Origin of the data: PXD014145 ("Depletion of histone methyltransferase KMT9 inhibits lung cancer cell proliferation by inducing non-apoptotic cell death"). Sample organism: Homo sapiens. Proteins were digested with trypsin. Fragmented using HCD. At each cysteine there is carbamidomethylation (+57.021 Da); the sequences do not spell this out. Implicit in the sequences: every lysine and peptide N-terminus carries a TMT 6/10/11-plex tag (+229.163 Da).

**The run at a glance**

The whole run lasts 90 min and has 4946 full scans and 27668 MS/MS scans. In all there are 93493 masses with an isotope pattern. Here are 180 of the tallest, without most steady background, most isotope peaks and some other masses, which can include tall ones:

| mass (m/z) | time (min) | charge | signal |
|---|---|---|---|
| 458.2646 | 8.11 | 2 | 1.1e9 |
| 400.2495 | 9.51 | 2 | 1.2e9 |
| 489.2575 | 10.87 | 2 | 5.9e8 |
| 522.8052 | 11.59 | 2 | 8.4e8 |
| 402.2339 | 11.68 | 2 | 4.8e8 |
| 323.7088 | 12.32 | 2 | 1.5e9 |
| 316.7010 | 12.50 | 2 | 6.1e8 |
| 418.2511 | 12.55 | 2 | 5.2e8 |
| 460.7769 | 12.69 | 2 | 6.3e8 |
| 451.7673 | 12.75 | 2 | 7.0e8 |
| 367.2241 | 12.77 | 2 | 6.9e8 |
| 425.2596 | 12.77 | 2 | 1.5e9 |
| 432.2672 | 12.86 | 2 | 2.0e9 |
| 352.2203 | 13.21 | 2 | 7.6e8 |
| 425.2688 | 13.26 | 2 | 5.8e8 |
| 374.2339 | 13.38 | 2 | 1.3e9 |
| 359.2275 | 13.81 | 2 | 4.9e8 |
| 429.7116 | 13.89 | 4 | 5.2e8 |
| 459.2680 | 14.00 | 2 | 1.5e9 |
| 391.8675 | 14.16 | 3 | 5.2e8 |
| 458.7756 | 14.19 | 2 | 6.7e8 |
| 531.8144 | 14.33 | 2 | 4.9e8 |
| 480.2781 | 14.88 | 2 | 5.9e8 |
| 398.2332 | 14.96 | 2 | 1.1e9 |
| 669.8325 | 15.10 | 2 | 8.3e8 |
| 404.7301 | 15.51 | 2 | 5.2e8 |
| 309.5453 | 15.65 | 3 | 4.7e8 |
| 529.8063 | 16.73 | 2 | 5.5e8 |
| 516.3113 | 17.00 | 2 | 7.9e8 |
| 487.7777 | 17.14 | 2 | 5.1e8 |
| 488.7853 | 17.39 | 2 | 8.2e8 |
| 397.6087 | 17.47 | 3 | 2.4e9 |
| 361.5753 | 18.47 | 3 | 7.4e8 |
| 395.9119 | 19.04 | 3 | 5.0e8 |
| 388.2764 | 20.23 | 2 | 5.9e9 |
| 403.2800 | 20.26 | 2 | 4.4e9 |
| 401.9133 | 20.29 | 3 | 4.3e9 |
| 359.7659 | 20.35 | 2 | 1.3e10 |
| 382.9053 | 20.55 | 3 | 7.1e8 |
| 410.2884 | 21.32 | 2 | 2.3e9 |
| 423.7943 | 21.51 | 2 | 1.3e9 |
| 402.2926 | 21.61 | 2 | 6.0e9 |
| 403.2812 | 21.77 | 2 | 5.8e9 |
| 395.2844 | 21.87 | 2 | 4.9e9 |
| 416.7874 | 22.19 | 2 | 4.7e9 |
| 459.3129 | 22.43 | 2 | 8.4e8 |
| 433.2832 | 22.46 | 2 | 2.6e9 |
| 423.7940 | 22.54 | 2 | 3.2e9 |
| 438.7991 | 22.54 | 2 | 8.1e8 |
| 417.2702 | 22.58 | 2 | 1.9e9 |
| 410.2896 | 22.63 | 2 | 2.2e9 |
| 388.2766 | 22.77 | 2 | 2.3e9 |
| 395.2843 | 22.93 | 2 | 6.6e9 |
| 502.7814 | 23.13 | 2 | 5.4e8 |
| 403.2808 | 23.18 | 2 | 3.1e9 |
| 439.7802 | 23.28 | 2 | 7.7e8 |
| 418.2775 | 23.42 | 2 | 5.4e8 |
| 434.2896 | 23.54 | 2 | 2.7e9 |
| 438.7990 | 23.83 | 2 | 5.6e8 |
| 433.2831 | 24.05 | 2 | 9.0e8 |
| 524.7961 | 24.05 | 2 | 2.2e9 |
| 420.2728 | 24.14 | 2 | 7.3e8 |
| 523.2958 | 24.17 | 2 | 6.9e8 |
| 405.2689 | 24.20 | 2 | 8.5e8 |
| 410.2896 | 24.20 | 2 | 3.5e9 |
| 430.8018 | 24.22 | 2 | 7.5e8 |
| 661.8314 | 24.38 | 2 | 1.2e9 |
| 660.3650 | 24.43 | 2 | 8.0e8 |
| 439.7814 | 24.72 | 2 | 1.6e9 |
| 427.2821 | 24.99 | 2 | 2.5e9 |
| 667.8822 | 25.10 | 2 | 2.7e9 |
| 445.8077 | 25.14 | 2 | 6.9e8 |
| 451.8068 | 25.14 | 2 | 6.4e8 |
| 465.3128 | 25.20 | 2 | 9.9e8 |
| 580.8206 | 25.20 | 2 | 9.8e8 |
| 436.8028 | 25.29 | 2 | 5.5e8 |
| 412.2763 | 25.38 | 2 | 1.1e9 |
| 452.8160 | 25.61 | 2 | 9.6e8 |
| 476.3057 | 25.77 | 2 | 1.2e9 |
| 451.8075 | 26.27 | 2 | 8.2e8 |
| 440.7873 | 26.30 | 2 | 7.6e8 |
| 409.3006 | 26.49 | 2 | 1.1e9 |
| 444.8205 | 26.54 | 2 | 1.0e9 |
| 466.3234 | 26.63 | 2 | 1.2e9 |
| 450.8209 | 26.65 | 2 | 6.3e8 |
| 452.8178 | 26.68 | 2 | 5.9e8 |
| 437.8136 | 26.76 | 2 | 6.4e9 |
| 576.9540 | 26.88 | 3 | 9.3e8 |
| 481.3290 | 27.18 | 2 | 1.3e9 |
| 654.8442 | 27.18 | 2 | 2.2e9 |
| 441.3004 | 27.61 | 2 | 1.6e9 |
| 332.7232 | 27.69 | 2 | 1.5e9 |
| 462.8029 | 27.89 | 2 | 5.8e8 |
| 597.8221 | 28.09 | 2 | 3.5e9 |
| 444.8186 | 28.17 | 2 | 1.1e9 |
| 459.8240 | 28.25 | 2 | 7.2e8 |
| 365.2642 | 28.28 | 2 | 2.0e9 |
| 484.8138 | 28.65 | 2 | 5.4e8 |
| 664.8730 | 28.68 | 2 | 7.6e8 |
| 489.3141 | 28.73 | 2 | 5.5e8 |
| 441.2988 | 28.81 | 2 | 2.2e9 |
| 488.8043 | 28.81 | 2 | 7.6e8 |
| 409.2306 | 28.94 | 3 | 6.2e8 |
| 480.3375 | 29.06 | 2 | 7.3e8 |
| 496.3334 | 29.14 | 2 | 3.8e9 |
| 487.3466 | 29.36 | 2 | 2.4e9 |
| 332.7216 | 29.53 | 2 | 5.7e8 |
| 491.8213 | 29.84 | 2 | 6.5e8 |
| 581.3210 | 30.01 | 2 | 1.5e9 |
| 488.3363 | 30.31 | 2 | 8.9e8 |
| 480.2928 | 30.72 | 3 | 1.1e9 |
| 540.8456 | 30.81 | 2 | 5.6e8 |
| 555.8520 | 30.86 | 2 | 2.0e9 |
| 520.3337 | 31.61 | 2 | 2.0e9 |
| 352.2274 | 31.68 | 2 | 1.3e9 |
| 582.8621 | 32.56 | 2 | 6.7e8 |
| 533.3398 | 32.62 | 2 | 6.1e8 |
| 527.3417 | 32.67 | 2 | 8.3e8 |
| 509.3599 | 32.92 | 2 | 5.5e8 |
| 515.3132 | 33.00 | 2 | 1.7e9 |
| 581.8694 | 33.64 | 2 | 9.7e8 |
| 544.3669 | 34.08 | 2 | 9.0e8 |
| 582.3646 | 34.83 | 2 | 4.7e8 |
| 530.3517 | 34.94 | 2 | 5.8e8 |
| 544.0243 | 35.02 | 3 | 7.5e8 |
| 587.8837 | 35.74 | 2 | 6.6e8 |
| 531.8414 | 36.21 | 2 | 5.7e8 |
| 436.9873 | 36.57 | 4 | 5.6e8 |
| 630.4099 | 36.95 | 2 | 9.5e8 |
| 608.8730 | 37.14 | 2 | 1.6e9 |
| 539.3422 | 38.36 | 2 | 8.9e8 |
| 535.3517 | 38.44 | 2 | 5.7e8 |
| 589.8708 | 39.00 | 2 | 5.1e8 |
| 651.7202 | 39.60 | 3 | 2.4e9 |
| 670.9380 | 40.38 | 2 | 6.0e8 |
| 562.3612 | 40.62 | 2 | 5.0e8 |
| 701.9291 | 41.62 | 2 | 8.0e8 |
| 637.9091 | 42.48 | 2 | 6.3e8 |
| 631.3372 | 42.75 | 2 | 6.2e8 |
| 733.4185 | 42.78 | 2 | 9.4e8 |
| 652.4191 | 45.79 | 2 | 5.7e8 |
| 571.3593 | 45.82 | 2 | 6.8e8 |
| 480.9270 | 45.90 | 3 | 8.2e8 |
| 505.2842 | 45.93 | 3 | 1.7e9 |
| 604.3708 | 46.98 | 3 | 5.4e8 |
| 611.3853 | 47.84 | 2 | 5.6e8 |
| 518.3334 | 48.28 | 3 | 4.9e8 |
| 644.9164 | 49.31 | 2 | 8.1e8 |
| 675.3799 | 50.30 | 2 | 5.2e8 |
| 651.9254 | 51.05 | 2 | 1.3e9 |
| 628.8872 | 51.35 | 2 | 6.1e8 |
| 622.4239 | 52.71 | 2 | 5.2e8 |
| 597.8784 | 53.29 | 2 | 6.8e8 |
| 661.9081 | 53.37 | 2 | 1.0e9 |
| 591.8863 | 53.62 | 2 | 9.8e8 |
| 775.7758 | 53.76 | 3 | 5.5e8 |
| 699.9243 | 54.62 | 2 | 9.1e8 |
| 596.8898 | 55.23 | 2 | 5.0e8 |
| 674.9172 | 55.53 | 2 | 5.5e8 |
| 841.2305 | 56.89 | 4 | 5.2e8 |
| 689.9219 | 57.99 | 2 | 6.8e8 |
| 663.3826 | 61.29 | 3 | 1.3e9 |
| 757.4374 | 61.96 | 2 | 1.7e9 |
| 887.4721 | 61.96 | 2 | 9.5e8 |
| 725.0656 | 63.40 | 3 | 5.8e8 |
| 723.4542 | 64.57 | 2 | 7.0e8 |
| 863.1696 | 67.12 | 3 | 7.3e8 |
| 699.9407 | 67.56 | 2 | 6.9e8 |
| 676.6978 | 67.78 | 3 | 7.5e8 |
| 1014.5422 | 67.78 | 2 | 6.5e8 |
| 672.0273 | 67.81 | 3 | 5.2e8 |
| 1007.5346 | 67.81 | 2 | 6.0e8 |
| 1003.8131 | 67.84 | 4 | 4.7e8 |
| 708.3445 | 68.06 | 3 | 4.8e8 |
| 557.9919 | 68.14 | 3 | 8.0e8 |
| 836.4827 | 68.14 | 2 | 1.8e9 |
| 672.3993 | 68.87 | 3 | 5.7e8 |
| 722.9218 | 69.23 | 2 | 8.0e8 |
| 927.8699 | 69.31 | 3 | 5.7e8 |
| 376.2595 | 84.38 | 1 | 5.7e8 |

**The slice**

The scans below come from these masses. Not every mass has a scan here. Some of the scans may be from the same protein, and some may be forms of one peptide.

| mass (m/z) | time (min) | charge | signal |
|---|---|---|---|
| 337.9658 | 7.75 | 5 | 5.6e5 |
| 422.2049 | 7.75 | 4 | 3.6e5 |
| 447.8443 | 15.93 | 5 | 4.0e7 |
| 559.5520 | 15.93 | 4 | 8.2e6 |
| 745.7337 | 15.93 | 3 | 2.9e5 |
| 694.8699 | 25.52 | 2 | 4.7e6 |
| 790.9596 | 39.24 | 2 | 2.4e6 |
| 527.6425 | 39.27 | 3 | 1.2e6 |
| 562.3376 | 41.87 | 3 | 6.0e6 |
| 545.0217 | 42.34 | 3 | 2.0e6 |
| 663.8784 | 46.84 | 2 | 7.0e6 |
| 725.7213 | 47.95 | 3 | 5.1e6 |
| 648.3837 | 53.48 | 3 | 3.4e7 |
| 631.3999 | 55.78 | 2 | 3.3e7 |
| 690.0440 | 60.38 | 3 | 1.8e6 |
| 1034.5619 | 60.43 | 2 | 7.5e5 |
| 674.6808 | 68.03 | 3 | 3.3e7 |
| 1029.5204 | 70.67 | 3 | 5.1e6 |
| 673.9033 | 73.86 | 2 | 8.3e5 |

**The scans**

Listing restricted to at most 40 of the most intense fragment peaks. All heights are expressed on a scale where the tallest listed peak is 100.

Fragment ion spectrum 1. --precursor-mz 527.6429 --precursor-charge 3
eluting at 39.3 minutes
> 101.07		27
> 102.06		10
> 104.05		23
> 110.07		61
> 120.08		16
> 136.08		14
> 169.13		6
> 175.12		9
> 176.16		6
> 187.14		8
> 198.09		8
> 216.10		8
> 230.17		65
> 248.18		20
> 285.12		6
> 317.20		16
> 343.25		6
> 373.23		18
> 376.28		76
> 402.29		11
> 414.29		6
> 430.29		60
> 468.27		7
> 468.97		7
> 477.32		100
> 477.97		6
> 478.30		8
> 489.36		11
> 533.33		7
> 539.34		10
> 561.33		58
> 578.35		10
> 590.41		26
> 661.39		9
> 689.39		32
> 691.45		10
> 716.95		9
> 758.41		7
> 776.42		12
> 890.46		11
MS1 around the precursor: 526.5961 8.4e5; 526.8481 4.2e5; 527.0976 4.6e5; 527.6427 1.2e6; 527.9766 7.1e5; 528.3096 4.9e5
Fragment matches:
477.32,y(2)
376.28,y(1)
230.17,intact tag
430.29,b(2)
561.33,b(3)
689.39,b(4)
101.07,immonium Q
590.41,y(3)
104.05,immonium M
317.20,b(1)
776.42,b(5)
890.46,b(6)
402.29,a(2)
691.45,y(4)
661.39,a(4)
198.09,QS-H2O internal
216.10,QS internal
533.33,a(3)
758.41,b(5)-H2O
Sequences that fit: {"SIMQSNTLTK": "secure"}
Protein: Serine/threonine-protein kinase MRCK beta (CDC42BPB, Q9Y5S2)

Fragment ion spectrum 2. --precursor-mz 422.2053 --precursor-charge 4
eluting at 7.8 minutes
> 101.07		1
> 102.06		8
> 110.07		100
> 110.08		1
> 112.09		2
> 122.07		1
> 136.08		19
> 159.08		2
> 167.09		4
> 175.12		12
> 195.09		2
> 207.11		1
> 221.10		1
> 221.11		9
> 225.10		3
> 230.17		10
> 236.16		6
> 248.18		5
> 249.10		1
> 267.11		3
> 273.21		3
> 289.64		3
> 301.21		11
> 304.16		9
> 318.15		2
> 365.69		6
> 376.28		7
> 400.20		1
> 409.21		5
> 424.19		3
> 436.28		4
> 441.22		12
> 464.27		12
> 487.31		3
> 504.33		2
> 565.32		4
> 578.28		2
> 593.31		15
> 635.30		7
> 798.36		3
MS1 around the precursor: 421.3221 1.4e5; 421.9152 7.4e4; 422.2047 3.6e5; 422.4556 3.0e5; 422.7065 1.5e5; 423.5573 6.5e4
Fragment matches:
110.07,immonium H
136.08,immonium Y
593.31,b(3)
441.22,y(3)
175.12,y(1)
464.27,b(2)
301.21,b(1)
230.17,intact tag
304.16,y(2)
221.11,y(3)++
102.06,immonium E
635.30,y(5)
365.69,b(4)++
409.21,b(5)++
565.32,a(3)
167.09,GH-CO internal
436.28,a(2)
289.64,y(4)++
798.36,y(6)
267.11,EH internal
273.21,a(1)
424.19,y(3)-NH3
225.10,HS internal
159.08,SA internal
578.28,y(4)
195.09,GH internal
318.15,y(5)++
112.09,immonium R-NH3
249.10,EH-H2O internal
400.20,b(5)-H2O++
Sequences that fit: {"AYEHSAYGHHER": "secure"}
Protein: Msx2-interacting protein (SPEN, Q96T58)

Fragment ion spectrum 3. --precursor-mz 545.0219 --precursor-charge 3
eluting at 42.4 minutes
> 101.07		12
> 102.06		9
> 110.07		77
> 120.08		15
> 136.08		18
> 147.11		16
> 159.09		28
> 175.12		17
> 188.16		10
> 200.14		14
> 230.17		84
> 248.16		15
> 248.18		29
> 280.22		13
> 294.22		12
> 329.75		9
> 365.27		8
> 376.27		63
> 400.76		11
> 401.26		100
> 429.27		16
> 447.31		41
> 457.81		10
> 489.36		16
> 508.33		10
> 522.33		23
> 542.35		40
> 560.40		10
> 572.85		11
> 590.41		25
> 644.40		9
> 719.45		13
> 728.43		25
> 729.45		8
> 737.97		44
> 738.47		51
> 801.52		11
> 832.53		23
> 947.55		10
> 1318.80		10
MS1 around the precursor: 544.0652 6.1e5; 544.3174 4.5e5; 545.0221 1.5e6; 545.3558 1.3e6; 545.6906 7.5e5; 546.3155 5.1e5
Fragment matches:
401.26,b(3)++
230.17,intact tag
376.27,y(1)
590.41,y(3)
832.53,y(5)
522.33,b(5)++
489.36,y(2)
719.45,y(4)
294.22,b(1)++
572.85,b(6)++
801.52,b(3)
947.55,y(6)
457.81,b(4)++
102.06,immonium E
Sequences that fit: {"KVDLETLK": "secure"}
Protein: Remodeling and spacing factor 1 (RSF1, Q96T23)

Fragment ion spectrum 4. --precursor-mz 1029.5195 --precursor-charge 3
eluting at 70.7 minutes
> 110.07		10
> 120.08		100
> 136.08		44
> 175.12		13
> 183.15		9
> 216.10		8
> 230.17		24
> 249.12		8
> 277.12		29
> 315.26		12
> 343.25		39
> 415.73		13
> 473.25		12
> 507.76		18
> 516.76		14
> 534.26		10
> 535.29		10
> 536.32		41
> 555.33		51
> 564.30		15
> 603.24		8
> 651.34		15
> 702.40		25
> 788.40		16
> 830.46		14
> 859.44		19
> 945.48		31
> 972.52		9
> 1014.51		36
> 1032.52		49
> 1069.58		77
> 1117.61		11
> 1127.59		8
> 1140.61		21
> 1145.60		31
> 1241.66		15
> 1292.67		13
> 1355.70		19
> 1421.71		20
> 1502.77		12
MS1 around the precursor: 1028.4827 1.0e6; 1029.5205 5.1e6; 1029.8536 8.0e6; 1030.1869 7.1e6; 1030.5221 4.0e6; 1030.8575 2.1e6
Fragment matches:
120.08,immonium F
1069.58,y(9)
555.33,b(3)
1032.52,b(7)
136.08,immonium Y
536.32,y(4)
343.25,b(1)
1014.51,b(7)-H2O
945.48,b(6)
1145.60,b(8)
277.12,FE internal
702.40,b(4)
230.17,intact tag
1140.61,y(10)
1421.71,b(10)
1355.70,y(12)
859.44,y(7)
788.40,y(6)
1241.66,y(11)
651.34,y(5)
830.46,b(5)
1292.67,b(9)
175.12,y(1)
1502.77,y(13)
315.26,a(1)
1117.61,a(8)
535.29,y(9)++
534.26,PLAHD internal
110.07,immonium H
972.52,y(8)
603.24,PDFQD internal
1127.59,b(8)-H2O
249.12,TF internal
216.10,NT internal
Sequences that fit: {"LPDFQDSIFEYFNTAPLAHDLTFR": "secure"}
Protein: Serine/threonine-protein kinase MRCK beta (CDC42BPB, Q9Y5S2)

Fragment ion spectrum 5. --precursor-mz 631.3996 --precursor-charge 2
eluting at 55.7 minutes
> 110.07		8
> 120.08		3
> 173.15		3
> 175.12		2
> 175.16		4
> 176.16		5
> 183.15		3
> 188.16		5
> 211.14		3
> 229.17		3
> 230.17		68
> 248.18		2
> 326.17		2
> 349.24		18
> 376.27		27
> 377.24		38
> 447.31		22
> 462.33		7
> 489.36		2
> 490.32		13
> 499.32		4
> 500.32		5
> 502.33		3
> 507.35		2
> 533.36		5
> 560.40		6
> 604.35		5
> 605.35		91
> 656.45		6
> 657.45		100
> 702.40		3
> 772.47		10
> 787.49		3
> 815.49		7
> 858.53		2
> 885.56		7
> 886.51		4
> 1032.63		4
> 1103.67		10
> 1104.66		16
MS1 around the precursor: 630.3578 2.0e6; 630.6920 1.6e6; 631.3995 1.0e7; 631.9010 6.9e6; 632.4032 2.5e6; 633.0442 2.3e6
Fragment matches:
657.45,y(4)
605.35,b(3)
230.17,intact tag
377.24,b(1)
376.27,y(1)
447.31,y(2)
349.24,a(1)
490.32,b(2)
772.47,y(5)
815.49,b(5)
462.33,a(2)
885.56,y(6)
560.40,y(3)
787.49,a(5)
120.08,immonium F
211.14,PL internal
183.15,PL-CO internal
702.40,b(4)
326.17,IDP internal
Sequences that fit: {"FIDPLAK": "secure"}
Protein: DNA replication licensing factor MCM4 (MCM4, P33991)

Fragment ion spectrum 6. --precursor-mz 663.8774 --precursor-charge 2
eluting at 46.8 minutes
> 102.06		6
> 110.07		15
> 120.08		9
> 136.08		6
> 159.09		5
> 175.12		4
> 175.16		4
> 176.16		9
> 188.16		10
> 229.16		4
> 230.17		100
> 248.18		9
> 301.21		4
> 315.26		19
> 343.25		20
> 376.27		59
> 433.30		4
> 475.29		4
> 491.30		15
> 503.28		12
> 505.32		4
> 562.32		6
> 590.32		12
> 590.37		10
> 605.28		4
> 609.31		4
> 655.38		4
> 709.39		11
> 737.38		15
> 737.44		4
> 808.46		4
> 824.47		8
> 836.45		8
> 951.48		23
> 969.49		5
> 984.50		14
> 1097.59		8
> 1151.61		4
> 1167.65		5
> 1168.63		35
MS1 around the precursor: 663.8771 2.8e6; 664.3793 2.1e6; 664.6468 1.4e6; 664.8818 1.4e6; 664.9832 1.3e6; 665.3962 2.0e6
Fragment matches:
230.17,intact tag
376.27,y(1)
951.48,b(6)
343.25,b(1)
315.26,a(1)
491.30,y(2)
737.38,b(4)
984.50,y(6)
590.32,b(3)
503.28,b(2)
709.39,a(4)
590.37,y(3)
120.08,immonium F
836.45,b(5)
824.47,y(5)
562.32,a(3)
737.44,y(4)
808.46,a(5)
475.29,a(2)
Sequences that fit: {"LCSFVDK": "secure"}
Protein: Serine/threonine-protein kinase MRCK beta (CDC42BPB, Q9Y5S2)

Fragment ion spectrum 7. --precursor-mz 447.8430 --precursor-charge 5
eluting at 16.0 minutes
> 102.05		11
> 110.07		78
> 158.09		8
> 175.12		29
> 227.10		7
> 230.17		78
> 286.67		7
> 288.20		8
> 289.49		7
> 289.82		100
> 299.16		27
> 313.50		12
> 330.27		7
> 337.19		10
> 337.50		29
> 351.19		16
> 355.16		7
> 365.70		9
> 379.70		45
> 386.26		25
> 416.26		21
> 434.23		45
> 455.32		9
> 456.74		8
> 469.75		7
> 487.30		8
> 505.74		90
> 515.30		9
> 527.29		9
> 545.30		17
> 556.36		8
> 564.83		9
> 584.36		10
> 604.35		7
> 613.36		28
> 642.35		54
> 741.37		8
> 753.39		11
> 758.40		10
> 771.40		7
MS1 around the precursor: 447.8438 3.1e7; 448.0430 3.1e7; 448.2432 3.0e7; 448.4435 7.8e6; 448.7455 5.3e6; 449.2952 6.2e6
Fragment matches:
505.74,b(7)++
230.17,intact tag
110.07,immonium H
642.35,y(5)
379.70,b(5)++
337.50,b(7)+++
175.12,y(1)
613.36,y(8)++
299.16,b(6)+++
416.26,y(3)
545.30,y(4)
351.19,b(4)++
753.39,y(6)-H2O
102.05,immonium E
758.40,b(5)
584.36,PKE internal
527.29,y(4)-H2O
564.83,y(7)++
455.32,PK internal
741.37,b(5)-NH3
288.20,y(2)
158.09,y(1)-NH3
487.30,KE internal
604.35,y(8)-H2O++
227.10,EP internal
286.67,b(3)++
771.40,y(6)
355.16,PEQ internal
Sequences that fit: {"RGEEGHDPKEPEQLR": "secure"}
Protein: Heterogeneous nuclear ribonucleoprotein A3 (HNRNPA3, P51991)

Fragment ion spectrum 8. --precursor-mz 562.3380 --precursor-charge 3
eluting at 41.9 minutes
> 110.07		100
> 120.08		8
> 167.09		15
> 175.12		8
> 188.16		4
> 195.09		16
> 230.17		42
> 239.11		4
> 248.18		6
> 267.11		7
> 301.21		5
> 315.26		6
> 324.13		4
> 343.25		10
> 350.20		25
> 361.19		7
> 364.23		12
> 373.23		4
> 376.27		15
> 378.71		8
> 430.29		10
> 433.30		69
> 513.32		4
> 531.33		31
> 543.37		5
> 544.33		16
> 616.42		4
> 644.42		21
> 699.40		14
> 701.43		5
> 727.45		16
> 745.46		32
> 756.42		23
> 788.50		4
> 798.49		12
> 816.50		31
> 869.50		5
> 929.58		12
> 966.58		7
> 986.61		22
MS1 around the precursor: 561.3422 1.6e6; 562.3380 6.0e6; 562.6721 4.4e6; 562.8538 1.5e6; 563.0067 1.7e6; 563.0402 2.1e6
Fragment matches:
110.07,immonium H
433.30,y(2)
230.17,intact tag
745.46,b(5)
816.50,b(6)
531.33,b(3)
350.20,y(4)++
756.42,y(5)
986.61,b(8)
644.42,b(4)
195.09,GH internal
544.33,y(3)-H2O
727.45,b(5)-H2O
376.27,y(1)
167.09,GH-CO internal
699.40,y(4)
798.49,b(6)-H2O
929.58,b(7)
430.29,b(2)
343.25,b(1)
378.71,y(5)++
267.11,HE internal
315.26,a(1)
869.50,y(6)
513.32,b(3)-H2O
239.11,HE-CO internal
616.42,a(4)
788.50,a(6)
324.13,GHE internal
Sequences that fit: {"ISTITALGHEGK": "secure"}
Protein: Remodeling and spacing factor 1 (RSF1, Q96T23)

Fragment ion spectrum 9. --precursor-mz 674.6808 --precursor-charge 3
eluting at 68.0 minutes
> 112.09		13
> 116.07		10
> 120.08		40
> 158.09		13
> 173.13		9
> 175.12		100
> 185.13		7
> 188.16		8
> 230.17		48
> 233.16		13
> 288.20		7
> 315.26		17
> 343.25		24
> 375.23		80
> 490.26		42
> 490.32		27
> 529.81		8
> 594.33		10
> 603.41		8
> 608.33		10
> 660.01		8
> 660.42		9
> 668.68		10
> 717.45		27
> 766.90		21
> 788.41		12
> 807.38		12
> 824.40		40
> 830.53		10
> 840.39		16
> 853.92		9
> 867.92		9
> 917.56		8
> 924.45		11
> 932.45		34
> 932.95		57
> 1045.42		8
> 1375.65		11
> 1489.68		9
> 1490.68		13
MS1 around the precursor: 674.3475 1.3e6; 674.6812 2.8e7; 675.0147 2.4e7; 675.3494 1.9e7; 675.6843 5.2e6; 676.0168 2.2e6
Fragment matches:
175.12,y(1)
375.23,y(3)
230.17,intact tag
490.26,y(4)
120.08,immonium F
717.45,b(5)
490.32,b(2)
343.25,b(1)
315.26,a(1)
840.39,y(15)++
112.09,immonium R-NH3
158.09,y(1)-NH3
807.38,y(7)
668.68,p-H2O+++
830.53,b(6)
660.42,b(4)
603.41,b(3)
917.56,b(7)
288.20,y(2)
Sequences that fit: {"LFIGGLSFETTDDSLR plus a sodium ion in place of a proton (+21.982 Da), site not determined": "probable"}
Protein: Heterogeneous nuclear ribonucleoprotein A3 (HNRNPA3, P51991)

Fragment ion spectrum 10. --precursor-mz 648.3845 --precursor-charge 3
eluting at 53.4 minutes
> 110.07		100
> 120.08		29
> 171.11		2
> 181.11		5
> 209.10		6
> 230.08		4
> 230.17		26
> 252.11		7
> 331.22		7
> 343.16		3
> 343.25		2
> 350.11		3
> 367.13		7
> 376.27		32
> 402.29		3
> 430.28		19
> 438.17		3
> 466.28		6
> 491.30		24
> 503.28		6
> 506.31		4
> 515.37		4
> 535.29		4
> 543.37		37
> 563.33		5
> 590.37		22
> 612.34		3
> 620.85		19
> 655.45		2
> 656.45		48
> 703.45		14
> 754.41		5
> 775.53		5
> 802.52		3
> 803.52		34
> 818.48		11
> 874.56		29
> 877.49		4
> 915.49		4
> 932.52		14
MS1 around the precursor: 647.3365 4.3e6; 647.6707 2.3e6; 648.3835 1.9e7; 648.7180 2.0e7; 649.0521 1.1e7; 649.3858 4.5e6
Fragment matches:
110.07,immonium H
656.45,b(4)
543.37,b(3)
803.52,b(5)
376.27,y(1)
874.56,b(6)
120.08,immonium F
230.17,intact tag
491.30,y(2)
590.37,y(3)
430.28,b(2)
620.85,b(9)++
703.45,y(4)
932.52,y(6)
818.48,y(5)
367.13,HND internal
331.22,b(1)
252.11,HN internal
209.10,AH internal
775.53,a(5)
563.33,b(8)++
181.11,AH-CO internal
506.31,b(7)++
915.49,y(6)-NH3
515.37,a(3)
535.29,y(7)++
230.08,ND internal
402.29,a(2)
612.34,b(9)-NH3++
438.17,AHND internal
343.16,NDL internal
Sequences that fit: {"TVILFAHNDLVDK": "secure"}
Protein: DNA replication licensing factor MCM4 (MCM4, P33991)

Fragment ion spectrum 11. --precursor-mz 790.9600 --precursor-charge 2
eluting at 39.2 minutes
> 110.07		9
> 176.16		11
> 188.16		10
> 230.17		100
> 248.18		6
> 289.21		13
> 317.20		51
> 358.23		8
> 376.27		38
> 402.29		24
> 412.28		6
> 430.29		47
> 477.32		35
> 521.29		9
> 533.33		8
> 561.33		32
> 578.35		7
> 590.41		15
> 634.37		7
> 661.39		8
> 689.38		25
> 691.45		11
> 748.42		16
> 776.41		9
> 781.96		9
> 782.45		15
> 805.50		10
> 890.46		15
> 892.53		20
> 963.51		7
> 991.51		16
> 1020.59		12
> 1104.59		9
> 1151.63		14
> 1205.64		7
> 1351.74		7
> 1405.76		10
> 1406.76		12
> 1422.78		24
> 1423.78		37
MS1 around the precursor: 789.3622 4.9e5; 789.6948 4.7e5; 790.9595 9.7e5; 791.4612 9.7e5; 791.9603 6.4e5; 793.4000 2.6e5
Same neutral mass as scan 1, in a different charge state and at about the same time. Shared peaks include that scan's b(3), b(4), b(5), b(6), y(1), y(2), y(3) and y(4).
Fragment matches:
230.17,intact tag
317.20,b(1)
430.29,b(2)
376.27,y(1)
477.32,y(2)
561.33,b(3)
689.38,b(4)
402.29,a(2)
892.53,y(6)
748.42,a(5)
991.51,b(7)
782.45,p-NH3++
590.41,y(3)
890.46,b(6)
1151.63,y(8)
289.21,a(1)
1020.59,y(7)
691.45,y(4)
805.50,y(5)
781.96,p-H2O++
1104.59,b(8)
776.41,b(5)
661.39,a(4)
533.33,a(3)
963.51,a(7)
1205.64,b(9)
412.28,b(2)-H2O
Sequences that fit: {"SIMQSNTLTK": "secure"}
Protein: Serine/threonine-protein kinase MRCK beta (CDC42BPB, Q9Y5S2)

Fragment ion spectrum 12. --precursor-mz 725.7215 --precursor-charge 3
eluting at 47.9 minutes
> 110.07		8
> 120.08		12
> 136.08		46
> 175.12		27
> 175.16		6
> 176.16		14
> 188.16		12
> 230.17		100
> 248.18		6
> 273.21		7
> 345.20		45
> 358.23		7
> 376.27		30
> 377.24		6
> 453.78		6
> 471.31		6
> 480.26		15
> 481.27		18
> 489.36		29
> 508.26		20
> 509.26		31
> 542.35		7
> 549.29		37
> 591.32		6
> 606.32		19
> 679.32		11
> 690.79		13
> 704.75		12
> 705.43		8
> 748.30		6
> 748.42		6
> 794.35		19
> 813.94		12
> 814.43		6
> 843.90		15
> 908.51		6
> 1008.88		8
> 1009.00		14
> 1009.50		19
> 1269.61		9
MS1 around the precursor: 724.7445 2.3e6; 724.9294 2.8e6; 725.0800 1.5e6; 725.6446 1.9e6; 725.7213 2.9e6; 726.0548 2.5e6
Fragment matches:
230.17,intact tag
549.29,b(3)
376.27,y(1)
489.36,y(2)
843.90,b(10)++
120.08,immonium F
813.94,y(9)++
1269.61,y(8)
705.43,y(4)
453.78,b(4)++
377.24,b(1)
Sequences that fit: {"FGDKPCCFTDLK": "secure"}
Protein: N-alpha-acetyltransferase 25, NatB auxiliary subunit (NAA25, Q14CX7)

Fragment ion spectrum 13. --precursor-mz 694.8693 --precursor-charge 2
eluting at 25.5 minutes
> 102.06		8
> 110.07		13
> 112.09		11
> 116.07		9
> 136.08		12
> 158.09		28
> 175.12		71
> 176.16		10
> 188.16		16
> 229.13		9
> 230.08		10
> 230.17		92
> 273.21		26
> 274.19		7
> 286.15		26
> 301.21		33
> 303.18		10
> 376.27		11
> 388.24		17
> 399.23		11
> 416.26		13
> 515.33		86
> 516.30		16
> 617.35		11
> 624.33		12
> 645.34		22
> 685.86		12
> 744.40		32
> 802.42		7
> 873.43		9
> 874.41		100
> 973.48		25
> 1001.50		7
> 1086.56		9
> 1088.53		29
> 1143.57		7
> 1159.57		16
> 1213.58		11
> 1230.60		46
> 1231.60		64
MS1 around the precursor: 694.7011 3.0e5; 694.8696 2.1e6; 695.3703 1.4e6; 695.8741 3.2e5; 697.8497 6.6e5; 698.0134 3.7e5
Fragment matches:
874.41,b(7)
230.17,intact tag
515.33,y(5)
175.12,y(1)
301.21,b(1)
744.40,y(8)
1088.53,y(11)
158.09,y(1)-NH3
273.21,a(1)
286.15,y(3)-NH3
973.48,b(8)
645.34,b(4)
388.24,b(2)
516.30,b(3)
416.26,y(4)
685.86,p-H2O++
399.23,y(4)-NH3
617.35,a(4)
112.09,immonium R-NH3
230.08,GGD internal
303.18,y(3)
229.13,y(2)-NH3
873.43,y(9)
1086.56,b(9)
102.06,immonium E
1143.57,b(10)
1001.50,y(10)
Sequences that fit: {"ASQEGGDVLGAR": "secure"}
Protein: Low density lipoprotein receptor adapter protein 1 (LDLRAP1, Q5SW96)

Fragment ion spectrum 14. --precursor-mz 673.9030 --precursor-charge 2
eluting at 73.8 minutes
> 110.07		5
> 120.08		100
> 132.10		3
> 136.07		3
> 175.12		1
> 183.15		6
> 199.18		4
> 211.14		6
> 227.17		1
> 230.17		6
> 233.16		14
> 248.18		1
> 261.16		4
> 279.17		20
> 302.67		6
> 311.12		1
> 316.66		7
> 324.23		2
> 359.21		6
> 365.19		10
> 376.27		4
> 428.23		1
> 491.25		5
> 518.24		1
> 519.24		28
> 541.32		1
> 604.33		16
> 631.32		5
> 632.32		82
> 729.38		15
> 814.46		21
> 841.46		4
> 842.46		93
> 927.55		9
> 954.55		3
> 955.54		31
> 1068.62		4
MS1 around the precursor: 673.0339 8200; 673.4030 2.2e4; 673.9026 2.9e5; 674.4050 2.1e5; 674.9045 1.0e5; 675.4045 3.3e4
Fragment matches:
120.08,immonium F
842.46,b(5)
632.32,b(3)
955.54,b(6)
519.24,b(2)
814.46,a(5)
279.17,y(2)
604.33,a(3)
729.38,b(4)
927.55,a(6)
359.21,b(1)
230.17,intact tag
183.15,LP-CO internal
211.14,LP internal
491.25,a(2)
261.16,y(2)-H2O
199.18,LI-CO internal
1068.62,b(7)
132.10,y(1)
324.23,LPL internal
227.17,LI internal
Sequences that fit: {"ECLPLIIFL": "secure"}
Protein: Small ribosomal subunit protein eS4, X isoform (RPS4X, P62701)

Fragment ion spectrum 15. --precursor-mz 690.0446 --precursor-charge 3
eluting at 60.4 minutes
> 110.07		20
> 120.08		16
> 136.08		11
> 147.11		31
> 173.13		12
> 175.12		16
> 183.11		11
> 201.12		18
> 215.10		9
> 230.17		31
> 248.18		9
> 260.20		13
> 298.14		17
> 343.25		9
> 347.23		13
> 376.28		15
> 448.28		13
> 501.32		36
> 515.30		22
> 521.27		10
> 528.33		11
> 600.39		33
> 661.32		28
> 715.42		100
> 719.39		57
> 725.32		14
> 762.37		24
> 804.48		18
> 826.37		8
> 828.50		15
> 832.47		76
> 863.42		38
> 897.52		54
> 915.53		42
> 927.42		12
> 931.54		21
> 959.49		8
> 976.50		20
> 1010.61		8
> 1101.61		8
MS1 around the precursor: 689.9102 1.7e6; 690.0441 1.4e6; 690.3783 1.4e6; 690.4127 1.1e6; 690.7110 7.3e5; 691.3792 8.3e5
Fragment matches:
715.42,b(5)
897.52,b(7)-H2O
915.53,b(7)
863.42,y(9)-CH4SO
501.32,b(3)
600.39,b(4)
230.17,intact tag
661.32,y(7)-CH4SO
762.37,y(8)-CH4SO
976.50,y(10)-CH4SO
175.12,y(1)
828.50,b(6)
725.32,y(7)
927.42,y(9)
521.27,y(5)
826.37,y(8)
1010.61,b(8)-H2O
Sequences that fit: {"TGIVDISILTTGM[+15.9949]SATSR": "secure"}
Protein: DNA replication licensing factor MCM4 (MCM4, P33991)

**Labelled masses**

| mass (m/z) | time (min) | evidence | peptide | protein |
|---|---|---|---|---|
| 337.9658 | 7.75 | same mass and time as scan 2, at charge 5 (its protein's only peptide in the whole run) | AYEHSAYGHHER | SPEN (rests on one peptide) |
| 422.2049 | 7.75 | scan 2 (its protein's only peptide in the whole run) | AYEHSAYGHHER | SPEN (rests on one peptide) |
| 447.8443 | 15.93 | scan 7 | RGEEGHDPKEPEQLR | HNRNPA3 |
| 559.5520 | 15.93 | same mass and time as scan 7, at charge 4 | RGEEGHDPKEPEQLR | HNRNPA3 |
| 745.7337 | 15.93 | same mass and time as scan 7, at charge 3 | RGEEGHDPKEPEQLR | HNRNPA3 |
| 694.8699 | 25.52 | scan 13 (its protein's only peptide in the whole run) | ASQEGGDVLGAR | LDLRAP1 (rests on one peptide) |
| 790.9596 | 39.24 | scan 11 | SIMQSNTLTK | CDC42BPB |
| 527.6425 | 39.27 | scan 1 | SIMQSNTLTK | CDC42BPB |
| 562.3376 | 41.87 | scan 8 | ISTITALGHEGK | RSF1 |
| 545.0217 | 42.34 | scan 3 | KVDLETLK | RSF1 |
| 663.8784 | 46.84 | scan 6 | LCSFVDK | CDC42BPB |
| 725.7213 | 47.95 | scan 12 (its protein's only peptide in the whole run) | FGDKPCCFTDLK | NAA25 (rests on one peptide) |
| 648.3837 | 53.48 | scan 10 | TVILFAHNDLVDK | MCM4 |
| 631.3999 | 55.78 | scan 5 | FIDPLAK | MCM4 |
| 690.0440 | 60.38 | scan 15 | TGIVDISILTTGM[+15.9949]SATSR | MCM4 |
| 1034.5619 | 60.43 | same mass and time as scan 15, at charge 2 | TGIVDISILTTGM[+15.9949]SATSR | MCM4 |
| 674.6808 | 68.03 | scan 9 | LFIGGLSFETTDDSLR, carrying a sodium ion in place of a proton (+21.982 Da) at an undetermined site | HNRNPA3 |
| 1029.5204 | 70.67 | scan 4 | LPDFQDSIFEYFNTAPLAHDLTFR | CDC42BPB |
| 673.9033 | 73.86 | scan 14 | ECLPLIIFL | RPS4X |

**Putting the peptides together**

- Scans 1, 4, 6 and 11: 3 peptides of Serine/threonine-protein kinase MRCK beta (CDC42BPB, Q9Y5S2). These scans cover residues 417-426, 783-789 and 944-967 of its 1711 residues.
- Scans 3 and 8: 2 peptides of Remodeling and spacing factor 1 (RSF1, Q96T23). These scans cover residues 428-439 and 663-670 of its 1441 residues.
- Scans 5, 10 and 15: 3 peptides of DNA replication licensing factor MCM4 (MCM4, P33991). These scans cover residues 173-179, 369-381 and 778-795 of its 863 residues.
- Scans 7 and 9: 2 peptides of Heterogeneous nuclear ribonucleoprotein A3 (HNRNPA3, P51991). These scans cover residues 21-35 and 37-52 of its 378 residues.